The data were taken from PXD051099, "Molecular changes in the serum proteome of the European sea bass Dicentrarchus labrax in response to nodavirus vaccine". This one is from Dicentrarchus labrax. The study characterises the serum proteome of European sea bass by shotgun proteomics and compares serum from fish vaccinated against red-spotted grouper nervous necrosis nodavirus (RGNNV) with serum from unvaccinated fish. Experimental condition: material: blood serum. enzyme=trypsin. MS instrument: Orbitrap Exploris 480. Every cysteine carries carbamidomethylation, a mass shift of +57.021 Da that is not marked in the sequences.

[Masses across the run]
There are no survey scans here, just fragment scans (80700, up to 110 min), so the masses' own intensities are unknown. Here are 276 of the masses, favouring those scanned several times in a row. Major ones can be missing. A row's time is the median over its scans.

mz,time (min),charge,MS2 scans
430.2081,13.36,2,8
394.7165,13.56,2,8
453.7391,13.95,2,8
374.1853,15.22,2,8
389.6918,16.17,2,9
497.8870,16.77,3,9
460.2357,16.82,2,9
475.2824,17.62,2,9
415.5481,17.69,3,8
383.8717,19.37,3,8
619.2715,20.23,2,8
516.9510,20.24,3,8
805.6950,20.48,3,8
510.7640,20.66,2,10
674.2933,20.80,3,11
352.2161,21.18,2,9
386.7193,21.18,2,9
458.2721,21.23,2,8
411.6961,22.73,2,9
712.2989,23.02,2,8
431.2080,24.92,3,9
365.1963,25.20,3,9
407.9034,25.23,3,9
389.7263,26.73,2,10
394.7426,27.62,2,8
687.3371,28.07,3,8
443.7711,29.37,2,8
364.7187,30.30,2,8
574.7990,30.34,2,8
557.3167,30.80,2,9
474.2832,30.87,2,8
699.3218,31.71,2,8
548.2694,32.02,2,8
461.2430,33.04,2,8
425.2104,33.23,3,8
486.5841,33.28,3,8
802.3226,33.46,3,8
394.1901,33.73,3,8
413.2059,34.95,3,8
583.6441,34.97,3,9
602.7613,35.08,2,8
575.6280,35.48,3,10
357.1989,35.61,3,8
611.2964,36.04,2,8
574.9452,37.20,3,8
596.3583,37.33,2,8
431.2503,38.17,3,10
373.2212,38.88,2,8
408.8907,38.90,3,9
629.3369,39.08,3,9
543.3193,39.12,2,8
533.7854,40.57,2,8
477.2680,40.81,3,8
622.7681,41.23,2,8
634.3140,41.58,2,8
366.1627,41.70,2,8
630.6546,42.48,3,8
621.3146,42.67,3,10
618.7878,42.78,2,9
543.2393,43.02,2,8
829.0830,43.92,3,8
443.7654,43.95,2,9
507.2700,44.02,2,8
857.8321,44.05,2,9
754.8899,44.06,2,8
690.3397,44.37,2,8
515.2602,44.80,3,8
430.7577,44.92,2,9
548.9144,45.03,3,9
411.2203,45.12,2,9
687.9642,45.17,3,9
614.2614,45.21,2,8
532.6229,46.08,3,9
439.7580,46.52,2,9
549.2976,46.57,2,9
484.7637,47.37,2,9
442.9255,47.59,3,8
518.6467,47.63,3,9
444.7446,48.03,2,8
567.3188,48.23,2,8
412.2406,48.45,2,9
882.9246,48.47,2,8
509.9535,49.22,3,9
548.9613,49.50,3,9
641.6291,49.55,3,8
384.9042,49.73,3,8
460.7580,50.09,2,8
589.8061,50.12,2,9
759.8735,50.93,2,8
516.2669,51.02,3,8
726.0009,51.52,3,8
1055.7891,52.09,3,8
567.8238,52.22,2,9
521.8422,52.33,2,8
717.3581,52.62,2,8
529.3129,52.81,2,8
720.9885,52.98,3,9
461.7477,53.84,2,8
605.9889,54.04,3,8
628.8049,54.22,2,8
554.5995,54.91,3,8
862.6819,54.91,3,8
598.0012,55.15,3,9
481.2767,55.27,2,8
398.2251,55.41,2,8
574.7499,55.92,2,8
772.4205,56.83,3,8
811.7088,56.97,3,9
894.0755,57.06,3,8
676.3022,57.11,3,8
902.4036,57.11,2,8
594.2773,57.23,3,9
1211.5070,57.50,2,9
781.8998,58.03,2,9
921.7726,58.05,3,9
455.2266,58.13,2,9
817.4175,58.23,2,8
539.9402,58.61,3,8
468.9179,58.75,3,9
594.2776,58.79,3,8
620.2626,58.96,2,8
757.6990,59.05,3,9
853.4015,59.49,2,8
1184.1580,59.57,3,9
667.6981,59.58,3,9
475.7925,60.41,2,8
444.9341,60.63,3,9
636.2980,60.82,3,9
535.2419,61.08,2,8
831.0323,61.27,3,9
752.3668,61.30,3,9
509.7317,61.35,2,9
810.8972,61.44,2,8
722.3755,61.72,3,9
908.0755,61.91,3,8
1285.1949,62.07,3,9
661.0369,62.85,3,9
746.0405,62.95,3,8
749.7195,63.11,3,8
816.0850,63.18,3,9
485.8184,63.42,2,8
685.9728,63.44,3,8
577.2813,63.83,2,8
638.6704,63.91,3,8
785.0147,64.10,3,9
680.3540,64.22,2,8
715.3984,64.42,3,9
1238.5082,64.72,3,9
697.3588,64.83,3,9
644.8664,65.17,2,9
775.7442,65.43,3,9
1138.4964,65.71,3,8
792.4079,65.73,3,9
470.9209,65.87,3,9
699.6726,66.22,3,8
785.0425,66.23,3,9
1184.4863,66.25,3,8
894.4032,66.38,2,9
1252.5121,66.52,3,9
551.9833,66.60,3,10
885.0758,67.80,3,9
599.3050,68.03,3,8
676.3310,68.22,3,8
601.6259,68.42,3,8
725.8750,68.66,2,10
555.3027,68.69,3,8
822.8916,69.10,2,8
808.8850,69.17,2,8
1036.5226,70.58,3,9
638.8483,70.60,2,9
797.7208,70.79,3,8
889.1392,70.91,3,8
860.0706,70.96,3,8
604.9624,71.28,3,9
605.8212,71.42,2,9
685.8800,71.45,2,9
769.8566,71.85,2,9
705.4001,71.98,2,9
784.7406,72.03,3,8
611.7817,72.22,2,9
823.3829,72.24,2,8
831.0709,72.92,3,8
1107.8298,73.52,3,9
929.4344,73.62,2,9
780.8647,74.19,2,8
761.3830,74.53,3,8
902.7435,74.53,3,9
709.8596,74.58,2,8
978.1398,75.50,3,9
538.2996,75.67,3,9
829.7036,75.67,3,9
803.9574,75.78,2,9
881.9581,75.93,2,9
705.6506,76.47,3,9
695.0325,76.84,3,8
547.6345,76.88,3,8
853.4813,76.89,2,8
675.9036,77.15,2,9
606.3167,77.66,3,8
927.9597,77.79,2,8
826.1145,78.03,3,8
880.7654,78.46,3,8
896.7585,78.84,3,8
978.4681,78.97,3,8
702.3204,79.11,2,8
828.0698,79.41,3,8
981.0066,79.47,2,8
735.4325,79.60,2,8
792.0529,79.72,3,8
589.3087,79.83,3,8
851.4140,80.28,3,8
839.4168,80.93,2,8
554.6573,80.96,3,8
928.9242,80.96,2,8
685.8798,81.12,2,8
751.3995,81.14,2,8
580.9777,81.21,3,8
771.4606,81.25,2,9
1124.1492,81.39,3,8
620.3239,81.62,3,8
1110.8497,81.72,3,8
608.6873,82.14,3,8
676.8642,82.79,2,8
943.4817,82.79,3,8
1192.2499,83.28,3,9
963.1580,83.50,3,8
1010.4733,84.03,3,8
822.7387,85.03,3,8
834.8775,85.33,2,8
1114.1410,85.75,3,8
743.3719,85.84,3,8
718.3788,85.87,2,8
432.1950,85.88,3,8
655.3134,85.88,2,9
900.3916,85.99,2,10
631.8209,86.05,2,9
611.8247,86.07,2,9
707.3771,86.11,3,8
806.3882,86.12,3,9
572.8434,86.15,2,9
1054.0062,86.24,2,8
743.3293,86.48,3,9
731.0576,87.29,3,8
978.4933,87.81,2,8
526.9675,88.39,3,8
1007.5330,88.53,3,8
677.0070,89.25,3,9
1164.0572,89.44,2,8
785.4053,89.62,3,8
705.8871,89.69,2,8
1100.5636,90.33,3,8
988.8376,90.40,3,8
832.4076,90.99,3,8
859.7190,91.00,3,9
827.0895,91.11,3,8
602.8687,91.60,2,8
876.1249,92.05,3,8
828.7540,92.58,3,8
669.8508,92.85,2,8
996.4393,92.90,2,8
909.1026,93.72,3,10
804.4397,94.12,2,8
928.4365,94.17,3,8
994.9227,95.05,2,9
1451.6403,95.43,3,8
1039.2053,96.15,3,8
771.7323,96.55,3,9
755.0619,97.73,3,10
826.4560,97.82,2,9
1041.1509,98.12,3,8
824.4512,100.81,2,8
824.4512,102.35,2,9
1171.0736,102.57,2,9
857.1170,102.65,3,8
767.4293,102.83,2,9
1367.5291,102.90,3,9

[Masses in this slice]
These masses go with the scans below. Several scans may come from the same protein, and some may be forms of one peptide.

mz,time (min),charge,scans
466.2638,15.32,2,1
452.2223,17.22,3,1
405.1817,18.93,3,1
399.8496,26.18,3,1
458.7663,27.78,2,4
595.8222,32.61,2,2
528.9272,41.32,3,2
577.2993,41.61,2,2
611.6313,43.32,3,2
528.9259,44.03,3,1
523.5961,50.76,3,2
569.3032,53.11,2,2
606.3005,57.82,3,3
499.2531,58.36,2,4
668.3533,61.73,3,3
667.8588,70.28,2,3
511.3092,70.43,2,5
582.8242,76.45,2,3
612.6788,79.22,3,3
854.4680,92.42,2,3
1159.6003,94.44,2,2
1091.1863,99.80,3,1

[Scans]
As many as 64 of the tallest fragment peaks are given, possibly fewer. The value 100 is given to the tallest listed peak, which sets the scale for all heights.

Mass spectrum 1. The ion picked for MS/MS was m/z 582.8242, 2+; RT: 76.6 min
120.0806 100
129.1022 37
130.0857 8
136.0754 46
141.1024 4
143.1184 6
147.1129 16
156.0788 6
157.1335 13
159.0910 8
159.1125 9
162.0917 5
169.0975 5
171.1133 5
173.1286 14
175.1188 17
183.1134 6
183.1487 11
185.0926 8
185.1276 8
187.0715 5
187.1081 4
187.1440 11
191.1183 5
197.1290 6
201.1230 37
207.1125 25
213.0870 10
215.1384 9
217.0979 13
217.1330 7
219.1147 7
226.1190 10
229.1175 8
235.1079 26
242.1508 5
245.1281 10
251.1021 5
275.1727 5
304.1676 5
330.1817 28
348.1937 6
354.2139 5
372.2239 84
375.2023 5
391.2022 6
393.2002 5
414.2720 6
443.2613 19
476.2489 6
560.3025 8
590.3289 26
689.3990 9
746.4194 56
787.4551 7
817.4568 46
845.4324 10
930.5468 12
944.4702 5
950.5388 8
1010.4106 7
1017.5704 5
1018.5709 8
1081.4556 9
Annotation: y1 +K at 147.11, y3 +GA at 275.17, y4 +P at 372.22, y5 +A at 443.26, y6 +F at 590.33, y7 +V at 689.40, y8 +G at 746.42, y9 +A at 817.46, y10 +L at 930.55, y11 +S at 1017.57, b2 +FS at 235.11, b3 +L at 348.19, b5 +AG at 476.25, y1-H2O at 129.10, y1-NH3 at 130.09, y2-NH3 at 201.12, y4-H2O at 354.21, b2-H2O at 217.10, b3-H2O at 330.18, a2 at 207.11, AP-CO internal at 141.10, LA-CO internal at 157.13, AP internal at 169.10, LA internal at 185.13, FA-CO internal at 191.12, FA internal at 219.11, APG internal at 226.12, LAG internal at 242.15, GVF internal at 304.17, AGVF internal at 375.20, immonium F at 120.08
Candidate: FSLAGVFAPGAK
How sure: 99%
From: Apolipoprotein Ba (apoba, A0A8C4DSJ0)

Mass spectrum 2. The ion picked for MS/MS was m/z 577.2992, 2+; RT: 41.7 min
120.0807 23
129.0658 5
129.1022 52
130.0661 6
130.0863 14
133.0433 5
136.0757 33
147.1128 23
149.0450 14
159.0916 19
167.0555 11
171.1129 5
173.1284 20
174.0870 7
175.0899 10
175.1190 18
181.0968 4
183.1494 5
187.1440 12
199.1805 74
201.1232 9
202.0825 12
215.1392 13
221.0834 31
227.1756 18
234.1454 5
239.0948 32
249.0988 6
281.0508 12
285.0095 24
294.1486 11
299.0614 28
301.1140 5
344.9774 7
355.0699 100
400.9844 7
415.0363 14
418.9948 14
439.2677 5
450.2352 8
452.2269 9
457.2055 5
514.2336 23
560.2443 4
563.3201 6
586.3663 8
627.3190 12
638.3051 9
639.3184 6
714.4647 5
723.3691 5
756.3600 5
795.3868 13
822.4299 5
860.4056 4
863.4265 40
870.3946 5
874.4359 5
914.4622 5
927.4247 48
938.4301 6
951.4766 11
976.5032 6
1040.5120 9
Annotation: y1 +K at 147.11, y2 +M[Oxidation] at 294.15, y4 +GY at 514.23, y5 +I at 627.32, y6 +E at 756.36, y8 +GN at 927.42, y9 +L at 1040.51, b2 +LL at 227.18, y1-H2O at 129.10, y1-NH3 at 130.09, y4-CH4SO at 450.24, y5-CH4SO at 563.32, y8-CH4SO at 863.43, a2 at 199.18, GNE internal at 301.11, immonium Y at 136.08
Candidate: LLGNEIGYM[Oxidation]K
How sure: 99%
From: Apolipoprotein Ba (apoba, A0A8C4DSJ0)

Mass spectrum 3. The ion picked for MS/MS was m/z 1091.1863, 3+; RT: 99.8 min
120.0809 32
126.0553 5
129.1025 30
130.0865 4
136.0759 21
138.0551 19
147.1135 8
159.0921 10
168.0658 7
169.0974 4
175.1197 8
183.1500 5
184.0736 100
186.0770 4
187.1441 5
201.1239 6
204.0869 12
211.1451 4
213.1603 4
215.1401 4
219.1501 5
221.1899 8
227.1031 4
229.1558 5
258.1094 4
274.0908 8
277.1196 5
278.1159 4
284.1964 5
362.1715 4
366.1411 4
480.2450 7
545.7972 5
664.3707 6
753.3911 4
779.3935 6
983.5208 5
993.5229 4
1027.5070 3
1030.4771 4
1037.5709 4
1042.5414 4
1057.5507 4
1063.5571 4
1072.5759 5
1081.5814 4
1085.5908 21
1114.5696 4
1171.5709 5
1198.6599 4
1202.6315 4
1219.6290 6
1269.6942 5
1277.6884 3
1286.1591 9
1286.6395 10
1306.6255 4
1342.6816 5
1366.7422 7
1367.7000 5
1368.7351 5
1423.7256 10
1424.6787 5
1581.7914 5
Annotation: y1 +K at 147.11, y4 +FGE at 480.25, y6 +AL at 664.37, y7 +D at 779.39, y9 +TI at 993.52, y10^2+ +P at 545.80, y11 +E at 1219.63, y13 +GF at 1423.73, y15 +GT at 1581.79, b3 +VFD at 362.17, b8 at 1030.48, y1-H2O at 129.10, y1-NH3 at 130.09, y10-H2O at 1072.58, a2 at 219.15, immonium F at 120.08, immonium Y at 136.08
Candidate: VFDYNYDIFEVGVEGTGFEPTIDALFGEK
How sure: 90%
From: Apolipoprotein Ba (apoba, A0A8C4DSJ0)

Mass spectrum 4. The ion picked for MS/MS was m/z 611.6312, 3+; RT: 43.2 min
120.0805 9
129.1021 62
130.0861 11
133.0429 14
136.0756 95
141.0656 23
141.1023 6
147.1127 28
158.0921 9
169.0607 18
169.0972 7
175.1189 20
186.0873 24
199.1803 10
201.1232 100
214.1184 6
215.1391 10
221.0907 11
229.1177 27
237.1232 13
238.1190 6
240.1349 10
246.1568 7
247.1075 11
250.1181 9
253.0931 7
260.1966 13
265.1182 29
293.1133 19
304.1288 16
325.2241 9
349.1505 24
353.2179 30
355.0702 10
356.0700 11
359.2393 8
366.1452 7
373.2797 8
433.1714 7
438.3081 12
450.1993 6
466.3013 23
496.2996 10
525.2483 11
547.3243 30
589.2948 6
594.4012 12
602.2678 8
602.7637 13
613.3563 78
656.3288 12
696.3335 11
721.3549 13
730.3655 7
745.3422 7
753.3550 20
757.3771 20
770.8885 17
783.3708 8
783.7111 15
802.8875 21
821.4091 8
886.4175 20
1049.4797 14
Annotation: y1 +K at 147.11, y2 +L at 260.20, y11^2+ at 696.33, y12^2+ +N at 753.36, y13^2+ +V at 802.89, b2 +DI at 229.12, y1-H2O at 129.10, y1-NH3 at 130.09, y12-CH4SO^2+ at 721.35, y13-CH4SO^2+ at 770.89, a2 at 201.12
Candidate: DIVNNLDNM[Oxidation]RDEQLK
How sure: 90%
From: Apolipoprotein Ba (apoba, A0A8C4DSJ0)

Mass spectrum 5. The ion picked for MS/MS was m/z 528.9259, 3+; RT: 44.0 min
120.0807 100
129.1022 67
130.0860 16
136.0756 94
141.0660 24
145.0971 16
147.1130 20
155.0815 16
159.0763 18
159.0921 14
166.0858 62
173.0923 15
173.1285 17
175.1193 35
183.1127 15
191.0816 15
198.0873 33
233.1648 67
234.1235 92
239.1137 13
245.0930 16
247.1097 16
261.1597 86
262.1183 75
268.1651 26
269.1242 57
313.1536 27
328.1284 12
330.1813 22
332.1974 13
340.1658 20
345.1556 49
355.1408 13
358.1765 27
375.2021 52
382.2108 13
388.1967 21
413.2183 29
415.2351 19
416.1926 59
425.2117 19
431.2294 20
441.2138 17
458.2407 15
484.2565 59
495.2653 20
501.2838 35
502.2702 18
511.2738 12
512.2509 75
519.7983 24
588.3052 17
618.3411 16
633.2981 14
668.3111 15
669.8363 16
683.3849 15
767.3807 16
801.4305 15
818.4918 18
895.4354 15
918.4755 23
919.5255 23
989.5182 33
Annotation: y1 +R at 175.12, y5 at 618.34, y7^2+ +DK at 431.23, y8 +G at 918.48, y9 +A at 989.52, y9^2+ at 495.27, y10^2+ +W at 588.31, y11^2+ +Y at 669.84, b2 +VM[Oxidation] at 247.11, b2-CH4SO at 183.11, immonium Y at 136.08, immonium W at 159.09
Candidate: VM[Oxidation]YWAGDKAQMLR
How sure: 99%
From: Apolipoprotein Ba (apoba, A0A8C4DSJ0)

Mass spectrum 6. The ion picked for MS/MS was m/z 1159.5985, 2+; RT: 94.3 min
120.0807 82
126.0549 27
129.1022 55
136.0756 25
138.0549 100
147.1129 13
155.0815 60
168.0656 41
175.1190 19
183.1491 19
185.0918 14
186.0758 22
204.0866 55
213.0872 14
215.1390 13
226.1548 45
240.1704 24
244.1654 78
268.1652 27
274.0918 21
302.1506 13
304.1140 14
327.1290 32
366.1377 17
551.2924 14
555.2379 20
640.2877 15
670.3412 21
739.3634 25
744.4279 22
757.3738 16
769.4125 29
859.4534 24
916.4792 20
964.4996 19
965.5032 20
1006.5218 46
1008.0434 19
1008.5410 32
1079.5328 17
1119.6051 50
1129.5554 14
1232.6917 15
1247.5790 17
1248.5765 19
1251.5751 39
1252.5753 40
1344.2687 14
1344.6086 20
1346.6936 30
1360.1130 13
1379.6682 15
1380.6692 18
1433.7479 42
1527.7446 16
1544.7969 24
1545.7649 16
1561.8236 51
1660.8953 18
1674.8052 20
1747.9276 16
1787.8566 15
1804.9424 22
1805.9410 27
Annotation: y1 +K at 147.11, y2 +P at 244.17, y7 at 744.43, y8 +D at 859.45, y9 +F at 1006.52, y10 +I at 1119.61, y11 +I at 1232.69, y14 +QSN at 1561.82, y15 +V at 1660.90, y16 +S at 1747.93, y17 +G at 1804.94, y19^2+ +PL at 1008.04, b3 +TDS at 304.11, b8 at 757.37, y1-H2O at 129.10, y2-H2O at 226.15, y14-NH3 at 1544.80, b7-H2O at 640.29, b8-H2O at 739.36, PLG internal at 268.17, immonium F at 120.08, y19^2+ iso1 at 1008.54, y17 iso1 at 1805.94
Candidate: TDSPLGSVQSNIIFDATNTLPK
How sure: 99%
From: Apolipoprotein Ba (apoba, A0A8C4DSJ0)

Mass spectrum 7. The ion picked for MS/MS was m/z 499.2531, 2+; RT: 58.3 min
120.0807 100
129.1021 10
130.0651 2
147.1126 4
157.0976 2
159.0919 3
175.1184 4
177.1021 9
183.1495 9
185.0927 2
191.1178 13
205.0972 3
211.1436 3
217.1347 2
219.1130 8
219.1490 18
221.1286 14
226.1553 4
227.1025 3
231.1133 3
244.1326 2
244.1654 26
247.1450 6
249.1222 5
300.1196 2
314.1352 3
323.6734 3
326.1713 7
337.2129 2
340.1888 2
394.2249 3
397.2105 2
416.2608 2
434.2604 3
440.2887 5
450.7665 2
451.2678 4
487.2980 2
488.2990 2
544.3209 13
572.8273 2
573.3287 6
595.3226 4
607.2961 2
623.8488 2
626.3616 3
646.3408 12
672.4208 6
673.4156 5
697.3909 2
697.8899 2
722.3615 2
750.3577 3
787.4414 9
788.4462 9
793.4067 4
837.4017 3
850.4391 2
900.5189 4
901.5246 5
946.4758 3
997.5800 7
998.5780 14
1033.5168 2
Annotation: y1 +K at 147.11, y4 +SIS at 434.26, y6 +PD at 646.34, y6^2+ at 323.67, y7 +F at 793.41, y7^2+ at 397.21, b2 +GF at 205.10, y1-H2O at 129.10, a2 at 177.10, PDS internal at 300.12, immonium F at 120.08
Candidate: GFFPDSISK
How sure: 95%
From: Apolipoprotein Ba (apoba, A0A8C4DSJ0)
Probable co-eluting peptide: VFTFPLDKGAAAVR (3+, m/z 497.95): y1 at 175.12, b2 at 247.15, y4 at 416.26, y5 at 487.30, y6 at 544.32, y8 at 787.44, y9 at 900.52, y10 at 997.58

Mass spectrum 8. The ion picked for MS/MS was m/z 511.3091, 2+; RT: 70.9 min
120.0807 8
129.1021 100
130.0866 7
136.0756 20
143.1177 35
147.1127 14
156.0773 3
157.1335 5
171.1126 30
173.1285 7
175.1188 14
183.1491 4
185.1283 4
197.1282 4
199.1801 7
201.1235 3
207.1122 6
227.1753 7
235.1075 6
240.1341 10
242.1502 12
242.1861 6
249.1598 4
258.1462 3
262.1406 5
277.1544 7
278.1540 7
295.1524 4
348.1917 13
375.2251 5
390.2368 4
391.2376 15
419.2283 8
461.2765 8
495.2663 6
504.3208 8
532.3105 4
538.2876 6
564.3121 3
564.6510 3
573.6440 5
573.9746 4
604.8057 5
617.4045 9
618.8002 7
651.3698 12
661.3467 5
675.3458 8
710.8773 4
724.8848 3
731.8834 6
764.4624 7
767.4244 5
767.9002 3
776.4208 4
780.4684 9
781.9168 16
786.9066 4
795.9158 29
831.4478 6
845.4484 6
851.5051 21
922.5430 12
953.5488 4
Annotation: y1 +K at 147.11, y2 +M at 278.15, y3 +L at 391.24, y4 +I at 504.32, y5 +L at 617.40, y6 +Y at 780.47, y7 +A at 851.51, y8 +A at 922.54, b2 +VA at 171.11, b3 +A at 242.15, y1-H2O at 129.10, y1-NH3 at 130.09, a2 at 143.12, AYL internal at 348.19, YLI internal at 390.24, AAYL internal at 419.23, AYLI internal at 461.28, immonium Y at 136.08
Candidate: VAAYLILMK
How sure: 99%
From: Apolipoprotein Ba (apoba, A0A8C4DSJ0)

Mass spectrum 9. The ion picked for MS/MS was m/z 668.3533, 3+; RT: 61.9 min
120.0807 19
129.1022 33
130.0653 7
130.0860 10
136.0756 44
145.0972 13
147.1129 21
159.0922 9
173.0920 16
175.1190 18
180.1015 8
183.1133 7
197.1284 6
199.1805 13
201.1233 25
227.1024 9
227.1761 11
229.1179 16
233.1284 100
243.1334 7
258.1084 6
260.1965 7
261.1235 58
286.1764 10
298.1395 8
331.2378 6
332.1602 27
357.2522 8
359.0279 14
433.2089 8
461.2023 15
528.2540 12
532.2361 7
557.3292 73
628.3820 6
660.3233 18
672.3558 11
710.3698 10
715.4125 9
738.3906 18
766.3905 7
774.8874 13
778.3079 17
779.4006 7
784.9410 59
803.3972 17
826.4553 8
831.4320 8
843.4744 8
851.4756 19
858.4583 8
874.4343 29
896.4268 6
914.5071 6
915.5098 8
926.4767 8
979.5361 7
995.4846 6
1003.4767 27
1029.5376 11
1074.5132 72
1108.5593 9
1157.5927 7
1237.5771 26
Annotation: y1 +R at 175.12, y5 at 628.38, y6 +S at 715.41, y7 +Q at 843.47, y8 +A at 914.51, y9 +D at 1029.54, y10 +Q at 1157.59, y12^2+ +VY at 710.37, y13^2+ +E at 774.89, y14^2+ +L at 831.43, b2 +EV at 229.12, y7-NH3 at 826.46, a2 at 201.12, immonium Y at 136.08
Candidate: EVLLEVYQDAQSPVEKR
How sure: 99%
From: Apolipoprotein Ba (apoba, A0A8C4DSJ0)

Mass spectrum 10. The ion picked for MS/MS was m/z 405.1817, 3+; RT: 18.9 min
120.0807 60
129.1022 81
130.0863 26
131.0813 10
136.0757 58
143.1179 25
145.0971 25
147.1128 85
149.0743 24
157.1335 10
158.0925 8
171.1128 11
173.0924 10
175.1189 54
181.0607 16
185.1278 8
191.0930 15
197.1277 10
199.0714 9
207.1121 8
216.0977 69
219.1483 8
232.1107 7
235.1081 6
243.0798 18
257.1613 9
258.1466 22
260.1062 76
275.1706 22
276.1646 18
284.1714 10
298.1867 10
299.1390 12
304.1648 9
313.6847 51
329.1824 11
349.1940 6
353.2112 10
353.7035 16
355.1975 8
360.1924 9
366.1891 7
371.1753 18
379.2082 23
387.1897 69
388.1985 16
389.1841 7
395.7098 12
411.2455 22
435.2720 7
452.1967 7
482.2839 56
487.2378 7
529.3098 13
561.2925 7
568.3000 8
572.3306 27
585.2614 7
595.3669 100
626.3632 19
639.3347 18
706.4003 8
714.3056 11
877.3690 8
Annotation: y1 +K at 147.11, y1-H2O at 129.10, y1-NH3 at 130.09, a2 at 219.15, immonium F at 120.08, immonium Y at 136.08
Candidate: VFDGM[Oxidation]SHNYK
How sure: 60%
From: Apolipoprotein Ba (apoba, A0A8C4DSJ0), if the peptide is right

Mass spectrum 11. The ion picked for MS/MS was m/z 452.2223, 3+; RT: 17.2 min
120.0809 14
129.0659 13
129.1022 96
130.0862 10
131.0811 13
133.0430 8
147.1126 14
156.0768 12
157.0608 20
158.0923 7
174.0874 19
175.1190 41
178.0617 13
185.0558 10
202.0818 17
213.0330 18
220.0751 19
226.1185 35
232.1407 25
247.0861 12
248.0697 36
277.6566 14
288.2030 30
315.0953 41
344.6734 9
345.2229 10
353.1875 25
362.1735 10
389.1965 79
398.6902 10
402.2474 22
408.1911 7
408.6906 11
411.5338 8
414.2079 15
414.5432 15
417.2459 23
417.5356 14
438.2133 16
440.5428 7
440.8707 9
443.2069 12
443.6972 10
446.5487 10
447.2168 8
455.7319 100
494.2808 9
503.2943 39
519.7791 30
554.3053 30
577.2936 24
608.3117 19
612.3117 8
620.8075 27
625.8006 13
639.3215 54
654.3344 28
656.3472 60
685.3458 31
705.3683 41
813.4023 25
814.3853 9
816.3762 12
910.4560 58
Annotation: y1 +R at 175.12, y2 +L at 288.20, y3 +E at 417.25, y4 +H at 554.31, y4^2+ at 277.66, y5 +M at 685.35, y6 +Q at 813.40, y7 +P at 910.46, y7^2+ at 455.73, y8^2+ +K at 519.78, y9^2+ +D at 577.29, y10^2+ +S at 620.81, y10^3+ at 414.21, b2 +NS at 202.08, y1-NH3 at 158.09, y6-NH3^2+ at 398.69, y7-NH3^2+ at 447.22, b2-NH3 at 185.06, a2 at 174.09, precursor-NH3^3+ at 446.55, y10^3+ iso1 at 414.54
Candidate: NSDKPQMHELR
How sure: 99%
From: Apolipoprotein Ba (apoba, A0A8C4DSJ0)

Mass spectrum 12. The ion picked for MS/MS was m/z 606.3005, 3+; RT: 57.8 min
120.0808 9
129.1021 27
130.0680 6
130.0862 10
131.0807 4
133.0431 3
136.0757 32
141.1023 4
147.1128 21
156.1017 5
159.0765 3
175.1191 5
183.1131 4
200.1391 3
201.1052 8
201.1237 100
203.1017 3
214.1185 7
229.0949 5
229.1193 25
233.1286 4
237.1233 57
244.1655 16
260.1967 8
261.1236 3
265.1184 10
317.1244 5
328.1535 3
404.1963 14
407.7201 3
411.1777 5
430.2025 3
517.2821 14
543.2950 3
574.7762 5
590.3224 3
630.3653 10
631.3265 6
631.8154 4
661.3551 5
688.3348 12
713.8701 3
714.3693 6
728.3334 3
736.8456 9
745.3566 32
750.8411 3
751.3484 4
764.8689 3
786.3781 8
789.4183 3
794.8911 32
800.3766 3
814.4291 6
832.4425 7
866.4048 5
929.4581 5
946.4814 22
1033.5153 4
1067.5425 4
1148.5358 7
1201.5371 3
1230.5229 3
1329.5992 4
Relative to scan 4, the neutral mass is about 15.99 Da lighter. Recurring here: that scan's b2, y1 and y2. Shifted by that mass, divided by the ion's charge: that scan's y11^2+ to 688.33, y12^2+ to 745.36, y13^2+ to 794.89.
Annotation: y1 +K at 147.11, y2 +L at 260.20, y8 at 1033.52, y9 +D at 1148.54, y9^2+ at 574.78, y11^2+ +NL at 688.33, y12^2+ +N at 745.36, y13^2+ +V at 794.89, b2 +DI at 229.12, y1-H2O at 129.10, y1-NH3 at 130.09, y12-NH3^2+ at 736.85, y13-NH3^2+ at 786.38, a2 at 201.12, VN internal at 214.12, NN internal at 229.09
Candidate: DIVNNLDNMRDEQLK
How sure: 99%
From: Apolipoprotein Ba (apoba, A0A8C4DSJ0)

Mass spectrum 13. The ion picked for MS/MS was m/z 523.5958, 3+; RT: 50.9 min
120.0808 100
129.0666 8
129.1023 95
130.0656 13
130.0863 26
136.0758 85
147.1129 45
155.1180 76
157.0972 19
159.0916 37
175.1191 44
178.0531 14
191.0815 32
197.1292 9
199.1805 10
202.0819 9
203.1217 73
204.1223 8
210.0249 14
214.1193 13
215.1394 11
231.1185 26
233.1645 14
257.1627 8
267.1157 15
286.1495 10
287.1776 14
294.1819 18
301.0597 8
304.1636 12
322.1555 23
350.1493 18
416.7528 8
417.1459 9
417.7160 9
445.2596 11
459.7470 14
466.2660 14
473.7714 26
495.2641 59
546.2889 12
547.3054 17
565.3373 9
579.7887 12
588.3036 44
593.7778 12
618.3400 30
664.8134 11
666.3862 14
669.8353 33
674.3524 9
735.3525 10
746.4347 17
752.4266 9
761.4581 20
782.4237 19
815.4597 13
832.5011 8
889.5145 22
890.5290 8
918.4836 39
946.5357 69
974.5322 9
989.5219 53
Compared with scan 5, the neutral mass is about 15.99 Da lighter. Recurring here: scan 5's y1, y5, y8, y9, y9^2+, y10^2+ and y11^2+. Moved by the same mass: that scan's b2 to 231.12.
Annotation: y1 +R at 175.12, y4 +QML at 547.31, y5 +A at 618.34, y6 +K at 746.43, y8 +GD at 918.48, y8^2+ at 459.75, y9 +A at 989.52, y9^2+ at 495.26, y10^2+ +W at 588.30, y11^2+ +Y at 669.84, y12^2+ +M at 735.35, b2 +VM at 231.12, y10-NH3^2+ at 579.79, a2 at 203.12, immonium Y at 136.08, immonium W at 159.09
Candidate: VMYWAGDKAQMLR
How sure: 99%
From: Apolipoprotein Ba (apoba, A0A8C4DSJ0)

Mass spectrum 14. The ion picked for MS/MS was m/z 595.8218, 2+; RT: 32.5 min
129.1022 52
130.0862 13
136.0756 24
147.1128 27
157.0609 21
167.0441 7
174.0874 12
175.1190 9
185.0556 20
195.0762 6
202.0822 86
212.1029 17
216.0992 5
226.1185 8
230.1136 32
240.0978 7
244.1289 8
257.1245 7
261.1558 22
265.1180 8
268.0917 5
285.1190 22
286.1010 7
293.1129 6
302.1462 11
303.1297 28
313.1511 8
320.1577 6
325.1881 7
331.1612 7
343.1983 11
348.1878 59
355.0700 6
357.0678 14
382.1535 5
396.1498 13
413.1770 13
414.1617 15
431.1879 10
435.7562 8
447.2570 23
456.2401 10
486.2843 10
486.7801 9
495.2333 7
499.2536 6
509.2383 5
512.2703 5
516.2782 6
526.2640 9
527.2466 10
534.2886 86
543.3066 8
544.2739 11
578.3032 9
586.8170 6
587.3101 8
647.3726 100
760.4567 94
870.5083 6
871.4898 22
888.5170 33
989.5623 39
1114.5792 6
Annotation: y1 +K at 147.11, y2 +N at 261.16, y3 +S at 348.19, y4 +V at 447.26, y5 +S at 534.29, y6 +L at 647.37, y7 +L at 760.46, y8 +Q at 888.52, y9 +T at 989.56, b2 +SN at 202.08, b3 +T at 303.13, b4 +Q at 431.19, b5 +L at 544.27, y1-H2O at 129.10, y1-NH3 at 130.09, y2-NH3 at 244.13, y3-NH3 at 331.16, y5-H2O at 516.28, y8-H2O at 870.51, y8-NH3 at 871.49, y8-H2O^2+ at 435.76, y9-H2O^2+ at 486.28, y10-H2O^2+ at 543.31, b2-NH3 at 185.06, b3-H2O at 285.12, b3-NH3 at 286.10, b4-H2O at 413.18, b4-NH3 at 414.16, b5-H2O at 526.26, b5-NH3 at 527.25, a2 at 174.09, precursor-H2O^2+ at 586.82, precursor-NH3^2+ at 587.31, TQ-H2O internal at 212.10, NT internal at 216.10, TQ internal at 230.11, TQL-H2O internal at 325.19, TQL internal at 343.20
Candidate: SNTQLLSVSNK
How sure: 99%
From: Apolipoprotein Ba (apoba, A0A8C4DSJ0)

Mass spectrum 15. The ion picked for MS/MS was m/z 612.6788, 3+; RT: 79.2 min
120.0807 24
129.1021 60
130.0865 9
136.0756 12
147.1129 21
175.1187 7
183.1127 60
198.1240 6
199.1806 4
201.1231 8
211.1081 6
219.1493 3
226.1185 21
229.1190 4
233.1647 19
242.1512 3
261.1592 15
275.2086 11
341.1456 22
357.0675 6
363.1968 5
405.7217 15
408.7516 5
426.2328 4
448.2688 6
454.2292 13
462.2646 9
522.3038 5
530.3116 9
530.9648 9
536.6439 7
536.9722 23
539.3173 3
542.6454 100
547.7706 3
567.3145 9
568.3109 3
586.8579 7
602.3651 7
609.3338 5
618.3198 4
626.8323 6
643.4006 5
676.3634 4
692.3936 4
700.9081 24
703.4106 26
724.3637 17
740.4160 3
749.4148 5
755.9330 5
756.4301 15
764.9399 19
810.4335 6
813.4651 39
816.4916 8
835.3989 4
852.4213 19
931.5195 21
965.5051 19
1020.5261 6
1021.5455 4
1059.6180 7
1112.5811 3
Annotation: y1 +K at 147.11, y2 +K at 275.21, y5 +NNV at 602.37, y6 +T at 703.41, y7 +I at 816.49, y7^2+ at 408.75, y8 +D at 931.52, y9 +K at 1059.62, y9^2+ at 530.31, y10^2+ +L at 586.86, y11^2+ +L at 643.40, y12^2+ +D at 700.91, y13^2+ +Q at 764.94, y14^2+ +P at 813.47, y14^3+ at 542.65, b2 +[Gln->pyro-Glu]-QV at 211.11, b10^2+ at 567.31, y1-H2O at 129.10, y1-NH3 at 130.09, y12-NH3^2+ at 692.39, y13-H2O^2+ at 755.93, y13-NH3^2+ at 756.43, a2 at 183.11, PQD internal at 341.15, PQDL internal at 454.23
Candidate: [Gln->pyro-Glu]-QVPQDLLKDITNNVKK
How sure: 99%
From: Apolipoprotein Ba (apoba, A0A8C4DSJ0)
Probable co-eluting peptide: LFLQSDSLFR (2+, m/z 613.33): y1 at 175.12, b2 at 261.16, y4 at 522.30, y6 at 724.36, y7 at 852.42, y8 at 965.51, y9 at 1112.58

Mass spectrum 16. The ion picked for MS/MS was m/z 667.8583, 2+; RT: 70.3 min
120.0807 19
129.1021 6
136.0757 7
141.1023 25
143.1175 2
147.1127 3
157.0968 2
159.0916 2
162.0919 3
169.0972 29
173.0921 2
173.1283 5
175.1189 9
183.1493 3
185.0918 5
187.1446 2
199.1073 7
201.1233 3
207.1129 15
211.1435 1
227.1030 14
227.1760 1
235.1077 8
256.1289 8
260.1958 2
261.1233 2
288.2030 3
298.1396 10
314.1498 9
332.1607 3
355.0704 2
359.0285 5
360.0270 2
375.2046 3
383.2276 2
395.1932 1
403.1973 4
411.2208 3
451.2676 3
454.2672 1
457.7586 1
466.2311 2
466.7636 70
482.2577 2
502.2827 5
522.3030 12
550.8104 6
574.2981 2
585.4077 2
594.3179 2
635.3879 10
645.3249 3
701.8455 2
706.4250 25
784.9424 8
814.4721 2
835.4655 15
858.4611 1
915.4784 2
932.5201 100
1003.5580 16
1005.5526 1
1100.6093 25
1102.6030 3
Annotation: y1 +R at 175.12, y2 +L at 288.20, y3 +Y at 451.27, y4 +A at 522.30, y5 +I at 635.39, y6 +A at 706.43, y7 +E at 835.47, y8 +P at 932.52, y8^2+ at 466.76, y9 +A at 1003.56, y9^2+ at 502.28, y10 +P at 1100.61, y10^2+ at 550.81, b2 +FS at 235.11, b3 +P at 332.16, b4 +A at 403.20, y8-H2O^2+ at 457.76, b3-H2O at 314.15, a2 at 207.11, a4 at 375.20, PA-CO internal at 141.10, SP-CO internal at 157.10, PA internal at 169.10, SP internal at 185.09, PE-CO internal at 199.11, PE internal at 227.10, SPA internal at 256.13, APE internal at 298.14, PAPE internal at 395.19, PEAI internal at 411.22, PAPEA internal at 466.23, PEAIA internal at 482.26, PEAIAY internal at 645.32, immonium F at 120.08, immonium Y at 136.08
Candidate: FSPAPEAIAYLR
How sure: 99%
From: Apolipoprotein Ba (apoba, A0A8C4DSJ0)

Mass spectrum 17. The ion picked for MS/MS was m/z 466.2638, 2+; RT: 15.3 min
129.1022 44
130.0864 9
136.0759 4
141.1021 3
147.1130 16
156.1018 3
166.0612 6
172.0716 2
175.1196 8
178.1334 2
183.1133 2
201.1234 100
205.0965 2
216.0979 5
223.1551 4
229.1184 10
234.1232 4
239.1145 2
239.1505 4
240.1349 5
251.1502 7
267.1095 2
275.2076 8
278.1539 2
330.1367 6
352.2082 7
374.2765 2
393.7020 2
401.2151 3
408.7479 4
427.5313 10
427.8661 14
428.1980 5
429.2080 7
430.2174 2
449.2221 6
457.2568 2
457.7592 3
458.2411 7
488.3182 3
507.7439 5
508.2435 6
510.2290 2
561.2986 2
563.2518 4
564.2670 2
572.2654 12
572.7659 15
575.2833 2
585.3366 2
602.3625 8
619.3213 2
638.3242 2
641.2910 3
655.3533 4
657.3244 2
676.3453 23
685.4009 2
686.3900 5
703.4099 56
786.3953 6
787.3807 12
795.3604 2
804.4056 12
Compared with scan 15, the neutral mass is about 904.50 Da lighter. Recurring here: that scan's y1, y2, y5, y6 and y7^2+.
Annotation: y1 +K at 147.11, y2 +K at 275.21, y3 +V at 374.28, y4 +N at 488.32, y5 +N at 602.36, y6 +T at 703.41, y6^2+ at 352.21, y7^2+ +I at 408.75, b2 +DI at 229.12, b6 at 657.32, y1-H2O at 129.10, y1-NH3 at 130.09, y5-NH3 at 585.34, y6-H2O at 685.40, y6-NH3 at 686.39, a2 at 201.12, precursor-H2O^2+ at 457.26, TN internal at 216.10, TNNV internal at 429.21
Candidate: DITNNVKK
How sure: 99%
From: Apolipoprotein Ba (apoba, A0A8C4DSJ0)
Probable co-eluting peptide: KQGGLGNMK (2+, m/z 466.75): y2 at 278.15, y6 at 619.32, b7 at 655.35, y7 at 676.35, b8 at 786.40, y8 at 804.41

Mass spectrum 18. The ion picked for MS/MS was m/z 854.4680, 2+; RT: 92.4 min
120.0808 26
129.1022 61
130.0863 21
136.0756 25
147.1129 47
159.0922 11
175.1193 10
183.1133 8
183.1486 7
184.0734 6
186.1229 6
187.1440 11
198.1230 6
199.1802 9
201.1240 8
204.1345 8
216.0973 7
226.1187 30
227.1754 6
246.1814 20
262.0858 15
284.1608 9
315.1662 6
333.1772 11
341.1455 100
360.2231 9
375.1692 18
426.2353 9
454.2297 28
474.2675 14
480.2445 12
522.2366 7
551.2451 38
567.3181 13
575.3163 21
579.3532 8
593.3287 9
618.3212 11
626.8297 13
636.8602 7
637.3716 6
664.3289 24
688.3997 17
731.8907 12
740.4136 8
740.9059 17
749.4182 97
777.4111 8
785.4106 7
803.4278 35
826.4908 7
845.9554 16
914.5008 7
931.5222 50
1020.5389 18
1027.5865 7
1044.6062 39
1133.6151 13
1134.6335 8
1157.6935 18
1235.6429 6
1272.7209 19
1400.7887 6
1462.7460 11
Against scan 15, this peptide measures about 128.09 Da lighter. The peaks in common include scan 15's b10^2+ and y1. Moved by the same mass: scan 15's y5 to 474.27 (y4 here), y6 to 575.32 (y5 here), y7 to 688.40 (y6 here), y8 to 803.43 (y7 here), y9 to 931.52 (y8 here).
Annotation: y1 +K at 147.11, y2 +V at 246.18, y3 +N at 360.22, y4 +N at 474.27, y5 +T at 575.32, y6 +I at 688.40, y7 +D at 803.43, y8 +K at 931.52, y9 +L at 1044.61, y10 +L at 1157.69, y10^2+ at 579.35, y11 +D at 1272.72, y11^2+ at 636.86, y12 +Q at 1400.79, y13^2+ +P at 749.42, b5 at 551.25, b6 +L at 664.33, b7 +L at 777.41, b9 +KD at 1020.54, b10 +I at 1133.62, b10^2+ at 567.32, b13 +TNN at 1462.75, b13^2+ at 731.89, y1-H2O at 129.10, y1-NH3 at 130.09, y7-H2O at 785.41, y8-NH3 at 914.50, y9-NH3 at 1027.59, y13-H2O^2+ at 740.41, y13-NH3^2+ at 740.91, a2 at 183.11, precursor-NH3^2+ at 845.96, PQ-CO internal at 198.12, LL-CO internal at 199.18, TN internal at 216.10, PQ internal at 226.12, LL internal at 227.18, PQD internal at 341.15, PQDL internal at 454.23
Candidate: [Gln->pyro-Glu]-QVPQDLLKDITNNVK
How sure: 99%
From: Apolipoprotein Ba (apoba, A0A8C4DSJ0)

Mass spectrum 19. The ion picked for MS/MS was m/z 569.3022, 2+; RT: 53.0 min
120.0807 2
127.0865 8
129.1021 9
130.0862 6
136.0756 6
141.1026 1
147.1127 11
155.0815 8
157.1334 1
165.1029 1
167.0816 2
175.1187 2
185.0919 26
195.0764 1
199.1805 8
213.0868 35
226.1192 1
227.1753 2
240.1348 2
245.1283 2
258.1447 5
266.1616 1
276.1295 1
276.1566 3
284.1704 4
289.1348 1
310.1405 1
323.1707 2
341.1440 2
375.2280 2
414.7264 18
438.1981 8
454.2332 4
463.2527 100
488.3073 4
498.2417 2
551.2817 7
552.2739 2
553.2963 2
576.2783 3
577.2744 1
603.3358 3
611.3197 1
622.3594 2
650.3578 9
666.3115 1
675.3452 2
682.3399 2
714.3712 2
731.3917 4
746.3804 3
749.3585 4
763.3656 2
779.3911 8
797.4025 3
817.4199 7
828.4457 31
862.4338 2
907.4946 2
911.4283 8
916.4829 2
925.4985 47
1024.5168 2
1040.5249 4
Relative to scan 2, this peptide measures about 15.99 Da lighter. Shared peaks include scan 2's b2 and y1. Moved by the same mass: that scan's y4 to 498.24, y5 to 611.32, y8 to 911.43, y9 to 1024.52.
Annotation: y1 +K at 147.11, y4 +GYM at 498.24, y5 +I at 611.32, y8 +GNE at 911.43, y9 +L at 1024.52, b2 +LL at 227.18, y1-H2O at 129.10, y1-NH3 at 130.09, b6-H2O at 622.36, a2 at 199.18, immonium Y at 136.08
Candidate: LLGNEIGYMK
How sure: 90%
From: Apolipoprotein Ba (apoba, A0A8C4DSJ0)

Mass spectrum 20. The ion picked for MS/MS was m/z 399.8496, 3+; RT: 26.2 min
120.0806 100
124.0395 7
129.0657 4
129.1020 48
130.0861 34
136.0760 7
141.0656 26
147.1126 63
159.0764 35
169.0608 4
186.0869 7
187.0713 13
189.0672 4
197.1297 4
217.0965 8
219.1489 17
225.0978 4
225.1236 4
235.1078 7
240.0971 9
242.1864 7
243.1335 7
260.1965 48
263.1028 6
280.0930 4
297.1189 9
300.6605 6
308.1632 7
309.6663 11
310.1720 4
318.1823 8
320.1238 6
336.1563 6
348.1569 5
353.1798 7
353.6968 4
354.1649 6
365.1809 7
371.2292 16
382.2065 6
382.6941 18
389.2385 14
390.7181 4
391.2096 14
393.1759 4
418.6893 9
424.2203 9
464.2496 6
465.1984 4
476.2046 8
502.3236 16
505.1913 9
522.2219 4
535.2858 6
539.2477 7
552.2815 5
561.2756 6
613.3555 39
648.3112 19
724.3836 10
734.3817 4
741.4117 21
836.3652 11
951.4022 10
Annotation: y1 +K at 147.11, y2 +Y at 310.17, y3 +N at 424.22, y4 +H at 561.28, y5 +S at 648.31, y7 +GM at 836.37, y7^2+ at 418.69, y8 +D at 951.40, y8^2+ at 476.20, y1-H2O at 129.10, y1-NH3 at 130.09, a2 at 219.15, FDG internal at 320.12, immonium F at 120.08, immonium Y at 136.08
Candidate: VFDGMSHNYK
How sure: 99%
From: Apolipoprotein Ba (apoba, A0A8C4DSJ0)

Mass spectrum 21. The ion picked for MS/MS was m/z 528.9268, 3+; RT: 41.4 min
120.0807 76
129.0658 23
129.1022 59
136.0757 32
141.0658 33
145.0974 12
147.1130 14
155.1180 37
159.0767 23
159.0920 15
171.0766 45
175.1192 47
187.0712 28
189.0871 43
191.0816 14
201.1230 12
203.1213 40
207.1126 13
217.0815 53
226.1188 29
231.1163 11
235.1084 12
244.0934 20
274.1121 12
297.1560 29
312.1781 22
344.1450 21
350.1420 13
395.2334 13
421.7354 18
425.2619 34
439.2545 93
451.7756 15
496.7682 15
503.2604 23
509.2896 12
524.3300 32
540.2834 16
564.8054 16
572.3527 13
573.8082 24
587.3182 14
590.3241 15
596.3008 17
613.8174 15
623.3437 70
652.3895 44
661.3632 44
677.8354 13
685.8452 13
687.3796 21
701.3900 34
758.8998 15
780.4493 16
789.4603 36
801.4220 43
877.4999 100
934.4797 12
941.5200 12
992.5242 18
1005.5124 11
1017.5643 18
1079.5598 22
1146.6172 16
Relative to scan 13, the neutral mass is about 15.99 Da heavier. Recurring here: scan 13's b2 and y1. Shifted by that mass, divided by the ion's charge: that scan's y8 to 934.48, y9 to 1005.51, y9^2+ to 503.26, y10^2+ to 596.30, y11^2+ to 677.84.
Annotation: y1 +R at 175.12, y8 at 934.48, y9 +A at 1005.51, y9^2+ at 503.26, y10^2+ +W at 596.30, y11^2+ +Y at 677.84, b2 +VM at 231.12, y9-CH4SO at 941.52, a2 at 203.12, immonium Y at 136.08, immonium W at 159.09
Candidate: VMYWAGDKAQM[Oxidation]LR
How sure: 90%
From: Apolipoprotein Ba (apoba, A0A8C4DSJ0)

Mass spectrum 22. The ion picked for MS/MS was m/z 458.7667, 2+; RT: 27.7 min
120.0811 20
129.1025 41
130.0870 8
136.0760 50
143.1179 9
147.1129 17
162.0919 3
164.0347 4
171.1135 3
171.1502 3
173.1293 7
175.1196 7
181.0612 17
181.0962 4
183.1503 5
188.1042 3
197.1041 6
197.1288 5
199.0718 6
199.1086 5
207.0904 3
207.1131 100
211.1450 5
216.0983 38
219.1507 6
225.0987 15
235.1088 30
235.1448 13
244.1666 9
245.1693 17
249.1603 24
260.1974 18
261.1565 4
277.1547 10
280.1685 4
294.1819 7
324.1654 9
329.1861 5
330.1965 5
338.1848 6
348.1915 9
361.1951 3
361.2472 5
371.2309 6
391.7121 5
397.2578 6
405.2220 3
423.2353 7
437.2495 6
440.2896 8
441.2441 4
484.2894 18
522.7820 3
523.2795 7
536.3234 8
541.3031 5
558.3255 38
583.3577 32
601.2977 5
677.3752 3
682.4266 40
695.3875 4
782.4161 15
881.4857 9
Annotation: y1 +K at 147.11, y2 +L at 260.20, y3 +H at 397.26, y4 +S at 484.29, y5 +V at 583.36, y6 +V at 682.43, b2 +SF at 235.11, y1-H2O at 129.10, y1-NH3 at 130.09, a2 at 207.11, VSH internal at 324.17, SHL internal at 338.18, VVSH internal at 423.24, VSHL internal at 437.25, immonium F at 120.08
Candidate: SFVVSHLK
How sure: 99%
From: Apolipoprotein Ba (apoba, A0A8C4DSJ0)
Probable co-eluting peptide: SQLYVSHPLSNK (3+, m/z 458.25): b2 at 216.10, y2 at 261.16, y3 at 348.19, y5 at 558.33, y6 at 695.39, y7 at 782.42, y8 at 881.49

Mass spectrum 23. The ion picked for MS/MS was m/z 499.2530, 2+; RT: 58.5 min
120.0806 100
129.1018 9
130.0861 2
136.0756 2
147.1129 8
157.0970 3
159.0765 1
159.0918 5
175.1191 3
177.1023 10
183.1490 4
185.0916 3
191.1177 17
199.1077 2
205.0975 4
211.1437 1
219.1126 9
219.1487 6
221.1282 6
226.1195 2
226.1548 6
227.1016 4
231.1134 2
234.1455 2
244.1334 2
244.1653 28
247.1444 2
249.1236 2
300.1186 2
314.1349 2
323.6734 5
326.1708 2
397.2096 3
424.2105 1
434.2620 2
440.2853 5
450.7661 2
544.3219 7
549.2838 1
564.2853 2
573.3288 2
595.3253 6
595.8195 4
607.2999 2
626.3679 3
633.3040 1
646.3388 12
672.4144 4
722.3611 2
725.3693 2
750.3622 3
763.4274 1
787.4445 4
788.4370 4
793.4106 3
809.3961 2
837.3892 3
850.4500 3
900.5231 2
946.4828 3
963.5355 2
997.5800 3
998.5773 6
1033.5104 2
The same precursor as scan 7 and at about the same time. Shared peaks include scan 7's b2, y1, y4, y6, y6^2+, y7 and y7^2+.
Annotation: y1 +K at 147.11, y2 +S at 234.15, y4 +SI at 434.26, y5 +D at 549.28, y6 +P at 646.34, y6^2+ at 323.67, y7 +F at 793.41, y7^2+ at 397.21, b2 +GF at 205.10, y1-H2O at 129.10, y1-NH3 at 130.09, a2 at 177.10, PDS internal at 300.12, immonium F at 120.08
Candidate: GFFPDSISK
How sure: 99%
From: Apolipoprotein Ba (apoba, A0A8C4DSJ0)
Probable co-eluting peptide: VFTFPLDKGAAAVR (3+, m/z 497.95): y1 at 175.12, b2 at 247.14, y6 at 544.32, y7 at 672.41, y8 at 787.44, y9 at 900.52, y10 at 997.58

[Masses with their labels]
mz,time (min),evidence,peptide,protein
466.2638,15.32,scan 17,DITNNVKK,apoba
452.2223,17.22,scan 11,NSDKPQMHELR,apoba
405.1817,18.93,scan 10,VFDGM[Oxidation]SHNYK (uncertain),"apoba, if the peptide is right"
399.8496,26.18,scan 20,VFDGMSHNYK,apoba
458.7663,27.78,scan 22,SFVVSHLK,apoba
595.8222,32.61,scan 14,SNTQLLSVSNK,apoba
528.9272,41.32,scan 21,VMYWAGDKAQM[Oxidation]LR,apoba
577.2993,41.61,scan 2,LLGNEIGYM[Oxidation]K,apoba
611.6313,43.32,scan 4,DIVNNLDNM[Oxidation]RDEQLK,apoba
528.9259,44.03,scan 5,VM[Oxidation]YWAGDKAQMLR,apoba
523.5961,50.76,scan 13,VMYWAGDKAQMLR,apoba
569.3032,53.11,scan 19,LLGNEIGYMK,apoba
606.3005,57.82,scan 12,DIVNNLDNMRDEQLK,apoba
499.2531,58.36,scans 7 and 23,GFFPDSISK,apoba
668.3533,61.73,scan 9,EVLLEVYQDAQSPVEKR,apoba
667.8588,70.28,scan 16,FSPAPEAIAYLR,apoba
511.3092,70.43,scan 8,VAAYLILMK,apoba
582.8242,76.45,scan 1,FSLAGVFAPGAK,apoba
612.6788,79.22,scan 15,[Gln->pyro-Glu]-QVPQDLLKDITNNVKK,apoba
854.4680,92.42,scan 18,[Gln->pyro-Glu]-QVPQDLLKDITNNVK,apoba
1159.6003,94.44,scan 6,TDSPLGSVQSNIIFDATNTLPK,apoba
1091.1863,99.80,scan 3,VFDYNYDIFEVGVEGTGFEPTIDALFGEK,apoba

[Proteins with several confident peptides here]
- Scans 1, 2, 3, 4, 5, 6, 7, 8, 9, 11, 12, 13, 14, 15, 16, 17, 18, 19, 20, 21, 22 and 23: 17 peptides of Apolipoprotein Ba (apoba, A0A8C4DSJ0). These scans cover residues 537-562, 571-593, 597-607, 624-655, 665-715, 731-746, 753-774, 835-846 and 918-928 of its 4412 residues. Scan 10 may belong here too.